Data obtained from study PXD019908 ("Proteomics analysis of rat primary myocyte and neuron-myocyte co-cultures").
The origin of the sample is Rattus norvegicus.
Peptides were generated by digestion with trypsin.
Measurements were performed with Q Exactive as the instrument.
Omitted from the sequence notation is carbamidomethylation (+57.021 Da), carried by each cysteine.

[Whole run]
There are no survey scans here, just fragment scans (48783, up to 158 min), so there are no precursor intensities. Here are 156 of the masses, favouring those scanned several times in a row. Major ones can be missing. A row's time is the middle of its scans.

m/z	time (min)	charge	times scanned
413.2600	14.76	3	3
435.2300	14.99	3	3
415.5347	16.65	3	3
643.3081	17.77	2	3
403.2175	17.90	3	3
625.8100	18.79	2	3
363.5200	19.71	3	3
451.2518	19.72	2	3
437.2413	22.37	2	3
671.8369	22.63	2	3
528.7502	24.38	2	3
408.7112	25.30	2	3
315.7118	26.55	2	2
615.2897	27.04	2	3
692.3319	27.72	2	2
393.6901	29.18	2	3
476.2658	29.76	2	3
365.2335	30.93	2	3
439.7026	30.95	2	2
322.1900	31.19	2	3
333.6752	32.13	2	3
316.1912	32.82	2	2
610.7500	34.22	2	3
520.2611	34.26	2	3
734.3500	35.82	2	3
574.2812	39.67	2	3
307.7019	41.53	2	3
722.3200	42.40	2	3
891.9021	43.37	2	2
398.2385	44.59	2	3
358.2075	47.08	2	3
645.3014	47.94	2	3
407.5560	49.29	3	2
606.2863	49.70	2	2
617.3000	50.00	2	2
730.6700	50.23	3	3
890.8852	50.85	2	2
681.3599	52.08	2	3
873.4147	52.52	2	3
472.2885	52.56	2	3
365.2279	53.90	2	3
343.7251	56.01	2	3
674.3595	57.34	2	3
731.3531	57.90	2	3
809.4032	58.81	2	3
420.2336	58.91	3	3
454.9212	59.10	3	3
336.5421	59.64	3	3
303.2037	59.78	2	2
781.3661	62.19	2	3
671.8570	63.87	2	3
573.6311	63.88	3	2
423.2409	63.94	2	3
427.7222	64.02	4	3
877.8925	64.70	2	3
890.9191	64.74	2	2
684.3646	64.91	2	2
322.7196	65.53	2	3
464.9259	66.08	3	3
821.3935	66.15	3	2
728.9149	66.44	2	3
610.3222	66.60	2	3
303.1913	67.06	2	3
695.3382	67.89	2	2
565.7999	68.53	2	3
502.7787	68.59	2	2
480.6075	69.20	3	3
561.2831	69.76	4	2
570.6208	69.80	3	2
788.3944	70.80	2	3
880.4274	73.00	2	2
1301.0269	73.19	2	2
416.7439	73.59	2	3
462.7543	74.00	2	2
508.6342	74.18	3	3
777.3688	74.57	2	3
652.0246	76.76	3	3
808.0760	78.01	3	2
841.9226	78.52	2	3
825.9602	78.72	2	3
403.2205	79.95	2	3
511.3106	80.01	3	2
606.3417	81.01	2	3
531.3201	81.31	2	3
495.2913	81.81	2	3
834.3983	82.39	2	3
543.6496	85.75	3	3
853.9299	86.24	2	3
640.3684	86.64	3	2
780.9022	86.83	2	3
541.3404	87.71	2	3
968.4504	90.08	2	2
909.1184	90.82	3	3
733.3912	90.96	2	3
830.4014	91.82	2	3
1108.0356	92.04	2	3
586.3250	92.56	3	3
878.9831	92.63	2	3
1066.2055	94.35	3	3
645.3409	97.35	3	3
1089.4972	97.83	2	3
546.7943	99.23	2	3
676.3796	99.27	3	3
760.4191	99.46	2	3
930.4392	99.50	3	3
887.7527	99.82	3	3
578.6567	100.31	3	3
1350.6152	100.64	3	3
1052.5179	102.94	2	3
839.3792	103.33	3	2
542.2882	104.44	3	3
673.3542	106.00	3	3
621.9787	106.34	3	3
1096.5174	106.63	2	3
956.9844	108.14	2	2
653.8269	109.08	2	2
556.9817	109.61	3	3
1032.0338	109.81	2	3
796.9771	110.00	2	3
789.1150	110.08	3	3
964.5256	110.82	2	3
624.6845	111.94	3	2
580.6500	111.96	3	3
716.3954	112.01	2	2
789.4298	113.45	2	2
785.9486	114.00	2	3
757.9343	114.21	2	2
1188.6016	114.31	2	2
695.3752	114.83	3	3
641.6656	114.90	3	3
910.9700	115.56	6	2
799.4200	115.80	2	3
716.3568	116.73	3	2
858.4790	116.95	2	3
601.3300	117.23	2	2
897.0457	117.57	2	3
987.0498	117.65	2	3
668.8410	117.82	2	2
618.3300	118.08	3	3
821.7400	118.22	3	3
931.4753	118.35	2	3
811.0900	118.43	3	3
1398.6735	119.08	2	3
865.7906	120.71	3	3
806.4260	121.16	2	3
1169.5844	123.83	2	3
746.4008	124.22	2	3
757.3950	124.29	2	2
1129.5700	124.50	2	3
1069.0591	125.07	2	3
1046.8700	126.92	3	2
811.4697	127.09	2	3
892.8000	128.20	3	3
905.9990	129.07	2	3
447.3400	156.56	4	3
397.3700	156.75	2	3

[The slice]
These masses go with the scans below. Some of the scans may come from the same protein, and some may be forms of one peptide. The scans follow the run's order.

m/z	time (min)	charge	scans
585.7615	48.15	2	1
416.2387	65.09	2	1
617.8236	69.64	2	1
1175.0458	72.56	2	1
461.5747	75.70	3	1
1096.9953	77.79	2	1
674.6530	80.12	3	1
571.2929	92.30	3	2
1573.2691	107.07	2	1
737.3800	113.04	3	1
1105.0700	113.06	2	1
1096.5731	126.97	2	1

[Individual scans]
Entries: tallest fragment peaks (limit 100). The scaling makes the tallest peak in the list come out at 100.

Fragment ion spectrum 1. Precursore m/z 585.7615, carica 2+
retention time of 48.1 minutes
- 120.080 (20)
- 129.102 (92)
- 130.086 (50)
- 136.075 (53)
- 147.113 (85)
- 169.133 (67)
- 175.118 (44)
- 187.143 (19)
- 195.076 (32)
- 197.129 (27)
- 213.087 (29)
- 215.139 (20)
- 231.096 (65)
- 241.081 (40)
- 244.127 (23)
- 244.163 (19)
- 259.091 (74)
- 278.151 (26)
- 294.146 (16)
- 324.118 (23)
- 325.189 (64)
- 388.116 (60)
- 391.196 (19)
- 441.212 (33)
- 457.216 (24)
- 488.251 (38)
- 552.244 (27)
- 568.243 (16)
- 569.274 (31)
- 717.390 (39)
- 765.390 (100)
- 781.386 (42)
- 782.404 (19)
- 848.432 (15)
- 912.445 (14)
Best candidate: EEM[Oxidation]PVQYMK (prob. 99%)
Annotated peaks: [(765.390, "y6"), (129.102, "y1-H2O"), (147.113, "y1"), (259.091, "b2"), (169.133, "int PV-CO"), (231.096, "a2"), (388.116, "b3-H2O"), (136.075, "Y immonium"), (130.086, "y1-NH3"), (241.081, "b2-H2O"), (488.251, "int PVQY"), (441.212, "y3"), (569.274, "y4"), (197.129, "int PV"), (552.244, "y4-NH3"), (278.151, "y2"), (391.196, "int VQY"), (848.432, "y7-CH4SO"), (912.445, "y7")]

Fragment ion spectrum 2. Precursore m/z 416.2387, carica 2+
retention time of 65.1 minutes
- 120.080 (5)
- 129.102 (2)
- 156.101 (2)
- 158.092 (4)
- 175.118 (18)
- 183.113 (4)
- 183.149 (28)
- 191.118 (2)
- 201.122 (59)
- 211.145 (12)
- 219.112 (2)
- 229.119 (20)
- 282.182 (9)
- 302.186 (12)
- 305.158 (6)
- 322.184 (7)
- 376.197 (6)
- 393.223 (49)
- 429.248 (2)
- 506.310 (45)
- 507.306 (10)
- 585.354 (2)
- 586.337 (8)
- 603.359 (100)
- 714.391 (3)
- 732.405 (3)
Best candidate: VEPLAFR (prob. 99%)
Annotated peaks: [(603.359, "y5"), (201.122, "a2"), (393.223, "y3"), (506.310, "y4"), (183.149, "int PL-CO"), (229.119, "b2"), (175.118, "y1"), (302.186, "y5^2+"), (211.145, "int PL"), (282.182, "int PLA"), (586.337, "y5-NH3"), (322.184, "y2"), (305.158, "y2-NH3"), (376.197, "y3-NH3"), (120.080, "F immonium"), (158.092, "y1-NH3"), (732.405, "y6"), (714.391, "y6-H2O"), (191.118, "int AF-CO"), (429.248, "int PLAF"), (219.112, "int AF")]

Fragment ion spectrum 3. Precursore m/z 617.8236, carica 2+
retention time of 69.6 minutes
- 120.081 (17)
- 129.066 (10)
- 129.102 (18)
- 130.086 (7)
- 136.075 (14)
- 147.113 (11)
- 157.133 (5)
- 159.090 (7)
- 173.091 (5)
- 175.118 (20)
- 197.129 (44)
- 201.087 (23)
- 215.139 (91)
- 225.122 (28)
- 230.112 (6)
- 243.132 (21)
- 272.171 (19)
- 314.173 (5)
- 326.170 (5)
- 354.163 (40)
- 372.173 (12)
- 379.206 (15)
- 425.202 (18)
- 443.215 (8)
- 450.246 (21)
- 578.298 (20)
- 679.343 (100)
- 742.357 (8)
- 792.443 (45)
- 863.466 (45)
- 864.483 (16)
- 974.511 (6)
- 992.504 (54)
Best candidate: EIEAITQAGFR (prob. 99%)
Annotated peaks: [(679.343, "y6"), (215.139, "a2"), (992.504, "y9"), (863.466, "y8"), (792.443, "y7"), (354.163, "b3-H2O"), (225.122, "b2-H2O"), (201.087, "int EA"), (243.132, "b2"), (450.246, "y4"), (578.298, "y5"), (175.118, "y1"), (425.202, "b4-H2O"), (120.081, "F immonium"), (379.206, "y3"), (372.173, "b3"), (129.066, "int AG"), (443.215, "b4"), (974.511, "y9-H2O"), (230.112, "int TQ"), (173.091, "int EA-CO")]

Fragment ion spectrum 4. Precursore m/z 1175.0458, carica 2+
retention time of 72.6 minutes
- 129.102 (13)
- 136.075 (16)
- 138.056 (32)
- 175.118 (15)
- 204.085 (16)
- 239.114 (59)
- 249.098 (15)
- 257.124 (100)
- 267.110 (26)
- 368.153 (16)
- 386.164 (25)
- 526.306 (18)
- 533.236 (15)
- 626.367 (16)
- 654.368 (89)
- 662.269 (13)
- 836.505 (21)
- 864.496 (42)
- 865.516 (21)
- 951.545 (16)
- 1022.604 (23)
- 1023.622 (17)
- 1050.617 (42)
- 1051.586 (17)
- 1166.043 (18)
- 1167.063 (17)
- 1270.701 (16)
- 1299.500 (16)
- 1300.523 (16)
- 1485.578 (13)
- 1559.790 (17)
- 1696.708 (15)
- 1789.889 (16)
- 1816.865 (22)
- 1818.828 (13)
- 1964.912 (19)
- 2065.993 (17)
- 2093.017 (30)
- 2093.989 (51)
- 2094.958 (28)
Best candidate: RGIQAQPISVGYCEQEFEHT (prob. 99%)
Annotated peaks: [(257.124, "y2"), (654.368, "b6"), (239.114, "y2-H2O"), (1050.617, "b10"), (864.496, "b8"), (2093.017, "b18"), (267.110, "int EH"), (386.164, "y3"), (1816.865, "b16"), (836.505, "a8"), (1166.043, "p-H2O^2+"), (526.306, "b5"), (1559.790, "b14"), (951.545, "b9"), (136.075, "Y immonium"), (1299.500, "y10"), (368.153, "y3-H2O"), (1270.701, "b12"), (533.236, "y4"), (249.098, "int EH-H2O"), (662.269, "y5"), (1485.578, "y12")]

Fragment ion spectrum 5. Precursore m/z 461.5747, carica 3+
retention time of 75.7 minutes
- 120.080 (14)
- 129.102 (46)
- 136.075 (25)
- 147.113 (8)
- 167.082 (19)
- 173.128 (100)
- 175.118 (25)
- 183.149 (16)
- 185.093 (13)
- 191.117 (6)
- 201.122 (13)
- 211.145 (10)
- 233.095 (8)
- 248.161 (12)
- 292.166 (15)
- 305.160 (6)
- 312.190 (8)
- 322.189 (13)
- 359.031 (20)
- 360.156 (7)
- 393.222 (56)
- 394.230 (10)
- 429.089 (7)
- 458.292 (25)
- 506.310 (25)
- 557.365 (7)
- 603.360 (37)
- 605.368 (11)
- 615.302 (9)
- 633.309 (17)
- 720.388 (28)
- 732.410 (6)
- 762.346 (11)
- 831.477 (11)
Against scan 2, the neutral mass is about 551.24 Da heavier. The peaks in common include scan 2's y1, y2, y3, y4, y5 and y6.
Best candidate: EMYKVEPLAFR (prob. 99%)
Annotated peaks: [(393.222, "y3"), (603.360, "y5"), (136.075, "Y immonium"), (506.310, "y4"), (175.118, "y1"), (633.309, "b5-H2O"), (120.080, "F immonium"), (322.189, "y2"), (831.477, "y7"), (762.346, "b6-H2O"), (233.095, "a2"), (305.160, "y2-NH3"), (732.410, "y6")]

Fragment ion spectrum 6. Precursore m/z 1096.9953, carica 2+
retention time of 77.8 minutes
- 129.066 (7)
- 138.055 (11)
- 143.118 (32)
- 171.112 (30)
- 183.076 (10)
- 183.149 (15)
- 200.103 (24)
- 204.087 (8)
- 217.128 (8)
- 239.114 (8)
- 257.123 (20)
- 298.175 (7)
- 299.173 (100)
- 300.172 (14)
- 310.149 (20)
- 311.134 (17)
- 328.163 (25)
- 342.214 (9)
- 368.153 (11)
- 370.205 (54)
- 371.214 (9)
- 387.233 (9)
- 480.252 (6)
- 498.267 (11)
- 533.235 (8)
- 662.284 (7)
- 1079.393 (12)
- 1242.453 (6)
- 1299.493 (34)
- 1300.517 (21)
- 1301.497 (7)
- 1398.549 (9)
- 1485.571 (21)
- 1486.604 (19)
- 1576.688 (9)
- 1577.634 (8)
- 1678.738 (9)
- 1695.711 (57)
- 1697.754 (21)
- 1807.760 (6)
Against scan 4, the neutral mass is about 156.10 Da lighter. Shared peaks include scan 4's y2, y4, y5, y10 and y12. Moved by the same mass: scan 4's b5 to 370.205 (b4 here), b6 to 498.267 (b5 here).
Best candidate: GIQAQPISVGYCEQEFEHT (prob. 99%)
Annotated peaks: [(299.173, "b3"), (1695.711, "y14"), (370.205, "b4"), (1299.493, "y10"), (143.118, "a2"), (171.112, "b2"), (200.103, "int QA"), (1485.571, "y12"), (257.123, "y2"), (1079.393, "y8"), (368.153, "y3-H2O"), (498.267, "b5"), (342.214, "a4"), (1398.549, "y11"), (1678.738, "y14-NH3"), (239.114, "y2-H2O"), (533.235, "y4"), (298.175, "int PIS"), (662.284, "y5"), (1242.453, "y9"), (480.252, "b5-H2O")]

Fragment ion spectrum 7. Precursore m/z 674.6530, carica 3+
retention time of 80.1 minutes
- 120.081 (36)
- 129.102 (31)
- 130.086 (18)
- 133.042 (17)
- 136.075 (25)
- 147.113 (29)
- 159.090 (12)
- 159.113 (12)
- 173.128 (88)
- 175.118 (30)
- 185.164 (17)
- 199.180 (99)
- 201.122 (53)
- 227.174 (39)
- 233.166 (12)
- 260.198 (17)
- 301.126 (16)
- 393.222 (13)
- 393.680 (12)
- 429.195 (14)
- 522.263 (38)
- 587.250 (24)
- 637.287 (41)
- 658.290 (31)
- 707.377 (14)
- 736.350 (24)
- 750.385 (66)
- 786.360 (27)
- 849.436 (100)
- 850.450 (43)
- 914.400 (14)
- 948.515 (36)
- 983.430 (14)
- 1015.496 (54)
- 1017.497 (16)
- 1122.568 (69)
Best candidate: YHAGSAAQAGCVVLDEAFR (prob. 99%)
Annotated peaks: [(849.436, "y7"), (750.385, "y6"), (637.287, "y5"), (522.263, "y4"), (948.515, "y8"), (120.081, "F immonium"), (658.290, "b7"), (175.118, "y1"), (786.360, "b8"), (136.075, "Y immonium"), (587.250, "b6"), (133.042, "C(cam) immonium"), (301.126, "b2"), (914.400, "b10"), (429.195, "b4"), (393.222, "y3"), (393.680, "b8^2+")]

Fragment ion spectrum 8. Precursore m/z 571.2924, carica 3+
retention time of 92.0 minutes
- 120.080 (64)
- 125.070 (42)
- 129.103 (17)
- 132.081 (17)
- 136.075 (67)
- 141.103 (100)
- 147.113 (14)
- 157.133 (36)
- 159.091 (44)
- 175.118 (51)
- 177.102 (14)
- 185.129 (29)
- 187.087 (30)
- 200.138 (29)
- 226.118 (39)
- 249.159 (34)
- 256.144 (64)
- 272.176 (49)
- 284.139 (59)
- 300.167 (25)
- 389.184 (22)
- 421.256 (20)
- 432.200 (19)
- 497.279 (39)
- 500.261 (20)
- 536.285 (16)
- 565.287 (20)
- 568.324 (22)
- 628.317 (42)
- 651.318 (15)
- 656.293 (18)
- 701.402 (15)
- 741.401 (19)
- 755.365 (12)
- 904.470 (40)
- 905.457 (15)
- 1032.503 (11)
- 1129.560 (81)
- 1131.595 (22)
Best candidate: LWPWPQYIQTSHR (prob. 99%)
Annotated peaks: [(1129.560, "y9"), (136.075, "Y immonium"), (175.118, "y1"), (272.176, "a2"), (159.091, "W immonium"), (628.317, "y5"), (904.470, "y7"), (300.167, "b2"), (500.261, "y4"), (565.287, "y9^2+"), (741.401, "y6"), (1032.503, "y8")]

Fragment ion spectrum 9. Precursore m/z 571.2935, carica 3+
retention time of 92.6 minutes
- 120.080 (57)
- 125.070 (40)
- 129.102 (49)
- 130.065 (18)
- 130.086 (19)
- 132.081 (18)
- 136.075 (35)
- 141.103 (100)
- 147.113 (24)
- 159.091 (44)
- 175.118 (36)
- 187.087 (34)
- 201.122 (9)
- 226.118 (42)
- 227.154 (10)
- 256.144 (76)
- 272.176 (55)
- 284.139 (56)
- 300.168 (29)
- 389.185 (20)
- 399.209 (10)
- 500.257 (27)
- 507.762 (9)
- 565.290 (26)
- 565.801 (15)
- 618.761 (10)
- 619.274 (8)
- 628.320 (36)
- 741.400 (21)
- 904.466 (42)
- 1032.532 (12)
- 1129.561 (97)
Same precursor as scan 8. The peaks in common include that scan's b2, y1, y4, y5, y6, y7, y9 and y9^2+.
Best candidate: LWPWPQYIQTSHR (prob. 99%)
Annotated peaks: [(1129.561, "y9"), (256.144, "int WP-CO"), (284.139, "int WP"), (272.176, "a2"), (159.091, "W immonium"), (226.118, "int PQ"), (904.466, "y7"), (175.118, "y1"), (628.320, "y5"), (136.075, "Y immonium"), (300.168, "b2"), (500.257, "y4"), (565.290, "y9^2+"), (741.400, "y6"), (1032.532, "y8"), (399.209, "y3"), (507.762, "y8-H2O^2+")]

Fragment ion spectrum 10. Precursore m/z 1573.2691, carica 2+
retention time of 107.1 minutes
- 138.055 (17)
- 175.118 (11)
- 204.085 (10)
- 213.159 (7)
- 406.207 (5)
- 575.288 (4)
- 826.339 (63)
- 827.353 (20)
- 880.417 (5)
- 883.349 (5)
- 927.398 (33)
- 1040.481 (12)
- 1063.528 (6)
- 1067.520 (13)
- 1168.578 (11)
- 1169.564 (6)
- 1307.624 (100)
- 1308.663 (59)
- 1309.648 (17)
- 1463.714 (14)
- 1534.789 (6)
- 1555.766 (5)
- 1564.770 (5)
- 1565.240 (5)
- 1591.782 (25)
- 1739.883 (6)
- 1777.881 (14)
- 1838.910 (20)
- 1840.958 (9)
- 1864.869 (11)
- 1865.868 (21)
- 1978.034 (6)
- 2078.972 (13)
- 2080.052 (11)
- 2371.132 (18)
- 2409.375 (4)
Best candidate: VLAEFDTPGHTLSWGAGVPGLLTPCYSGSR (prob. 90%)
Annotated peaks: [(1307.624, "y12"), (826.339, "y7"), (927.398, "y8"), (1591.782, "y16"), (1865.868, "y18 iso1"), (1838.910, "b18"), (1463.714, "y14"), (1777.881, "y17"), (1067.520, "b10"), (1040.481, "y9"), (1168.578, "b11"), (175.118, "y1"), (1864.869, "y18"), (213.159, "b2"), (1534.789, "y15"), (406.207, "y4"), (1564.770, "p-NH3^2+"), (880.417, "y17-H2O^2+")]

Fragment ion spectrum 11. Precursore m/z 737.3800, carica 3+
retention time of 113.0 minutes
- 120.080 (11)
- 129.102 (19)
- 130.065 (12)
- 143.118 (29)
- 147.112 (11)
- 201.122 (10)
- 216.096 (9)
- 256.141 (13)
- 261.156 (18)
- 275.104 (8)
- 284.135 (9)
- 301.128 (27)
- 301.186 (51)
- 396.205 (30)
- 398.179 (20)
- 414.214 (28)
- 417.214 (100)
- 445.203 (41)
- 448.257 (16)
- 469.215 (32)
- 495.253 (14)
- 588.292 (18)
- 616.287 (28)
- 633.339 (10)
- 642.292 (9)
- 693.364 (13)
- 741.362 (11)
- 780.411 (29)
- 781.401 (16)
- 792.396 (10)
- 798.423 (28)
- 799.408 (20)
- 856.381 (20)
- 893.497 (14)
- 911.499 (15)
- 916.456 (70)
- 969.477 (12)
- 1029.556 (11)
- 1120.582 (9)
Best candidate: HYLPLSSILNTLDVM[Oxidation]AYNK picked at isotope +2 (prob. 60%); HYLPLSSILN[Deamidated]TLDVM[Oxidation]AYNK picked at isotope +1 (prob. 35%)
The 1 Da shift has two readings: isotope or deamidation.
Annotated peaks for the first candidate: [(396.205, "b3-H2O"), (780.411, "b7-H2O"), (798.423, "b7"), (414.214, "b3"), (301.128, "b2"), (856.381, "y7"), (129.102, "y1-H2O"), (261.156, "y2"), (911.499, "b8"), (495.253, "y4"), (893.497, "b8-H2O"), (256.141, "b4^2+"), (693.364, "b6-H2O"), (969.477, "y8"), (147.112, "y1"), (741.362, "y6"), (642.292, "y5")]

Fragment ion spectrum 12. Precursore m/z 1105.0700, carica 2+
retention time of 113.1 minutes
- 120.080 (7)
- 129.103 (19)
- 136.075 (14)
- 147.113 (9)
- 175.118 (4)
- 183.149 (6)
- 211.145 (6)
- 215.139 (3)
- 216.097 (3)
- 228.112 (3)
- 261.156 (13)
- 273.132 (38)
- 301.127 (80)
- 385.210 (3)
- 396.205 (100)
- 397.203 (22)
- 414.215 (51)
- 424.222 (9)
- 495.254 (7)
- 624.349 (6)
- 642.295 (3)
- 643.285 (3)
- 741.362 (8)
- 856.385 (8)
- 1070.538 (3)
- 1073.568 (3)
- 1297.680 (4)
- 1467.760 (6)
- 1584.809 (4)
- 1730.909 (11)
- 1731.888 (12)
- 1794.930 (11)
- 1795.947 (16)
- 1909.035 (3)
Best candidate: HYLPLSSILNTLDVM[Oxidation]AYNK picked at isotope +1 (prob. 99%)
Annotated peaks: [(396.205, "b3-H2O"), (301.127, "b2"), (414.215, "b3"), (273.132, "a2"), (129.103, "y1-H2O"), (1795.947, "y16 iso1"), (136.075, "Y immonium"), (261.156, "y2"), (1794.930, "y16"), (147.113, "y1"), (424.222, "y3"), (741.362, "y6"), (856.385, "y7"), (495.254, "y4"), (211.145, "int LP"), (624.349, "b5"), (183.149, "int LP-CO"), (1467.760, "b13"), (1584.809, "y14"), (642.295, "y5"), (385.210, "int PLSS"), (216.097, "int NT"), (215.139, "int TL"), (1070.538, "y9")]

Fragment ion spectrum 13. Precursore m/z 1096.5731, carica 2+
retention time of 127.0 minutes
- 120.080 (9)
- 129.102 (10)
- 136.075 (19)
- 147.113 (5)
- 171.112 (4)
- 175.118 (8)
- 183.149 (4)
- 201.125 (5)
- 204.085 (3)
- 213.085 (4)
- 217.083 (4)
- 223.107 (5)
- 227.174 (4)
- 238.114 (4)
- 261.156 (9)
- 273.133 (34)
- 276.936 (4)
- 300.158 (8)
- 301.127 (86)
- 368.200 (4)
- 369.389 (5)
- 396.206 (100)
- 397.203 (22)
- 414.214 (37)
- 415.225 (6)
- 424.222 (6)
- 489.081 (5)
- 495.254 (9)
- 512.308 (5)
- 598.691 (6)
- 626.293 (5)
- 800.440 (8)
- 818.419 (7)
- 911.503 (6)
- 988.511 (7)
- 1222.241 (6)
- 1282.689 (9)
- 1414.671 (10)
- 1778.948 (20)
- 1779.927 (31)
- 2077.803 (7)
Best candidate: HYLPLSSILNTLDVMAYNK (prob. 90%)
Annotated peaks: [(396.206, "b3-H2O"), (301.127, "b2"), (414.214, "b3"), (273.133, "a2"), (1778.948, "y16"), (136.075, "Y immonium"), (129.102, "y1-H2O"), (261.156, "y2"), (495.254, "y4"), (911.503, "b8"), (424.222, "y3"), (626.293, "y5"), (147.113, "y1"), (201.125, "int LS"), (227.174, "int IL")]

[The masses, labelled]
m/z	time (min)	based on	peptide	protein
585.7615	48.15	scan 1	EEM[Oxidation]PVQYMK	Hexa
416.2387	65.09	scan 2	VEPLAFR	Hexa
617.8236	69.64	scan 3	EIEAITQAGFR	Hexa
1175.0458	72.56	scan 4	RGIQAQPISVGYCEQEFEHT	Hexa
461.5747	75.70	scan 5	EMYKVEPLAFR	Hexa
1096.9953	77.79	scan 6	GIQAQPISVGYCEQEFEHT	Hexa
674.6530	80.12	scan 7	YHAGSAAQAGCVVLDEAFR	Hexa
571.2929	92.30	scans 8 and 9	LWPWPQYIQTSHR	Hexa
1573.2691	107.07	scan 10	VLAEFDTPGHTLSWGAGVPGLLTPCYSGSR	Hexa
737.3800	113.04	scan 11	HYLPLSSILNTLDVM[Oxidation]AYNK picked at isotope +2 (uncertain)	Hexa
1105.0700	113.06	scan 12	HYLPLSSILNTLDVM[Oxidation]AYNK picked at isotope +1	Hexa
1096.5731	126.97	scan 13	HYLPLSSILNTLDVMAYNK	Hexa

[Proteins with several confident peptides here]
- Scans 1, 2, 3, 4, 5, 6, 7, 8, 9, 10, 11, 12 and 13: 10 peptides of Beta-hexosaminidase subunit alpha (Hexa, Q641X3). These scans cover residues 23-35, 48-66, 179-197, 253-282, 393-412, 432-442 and 509-528 of its 528 residues.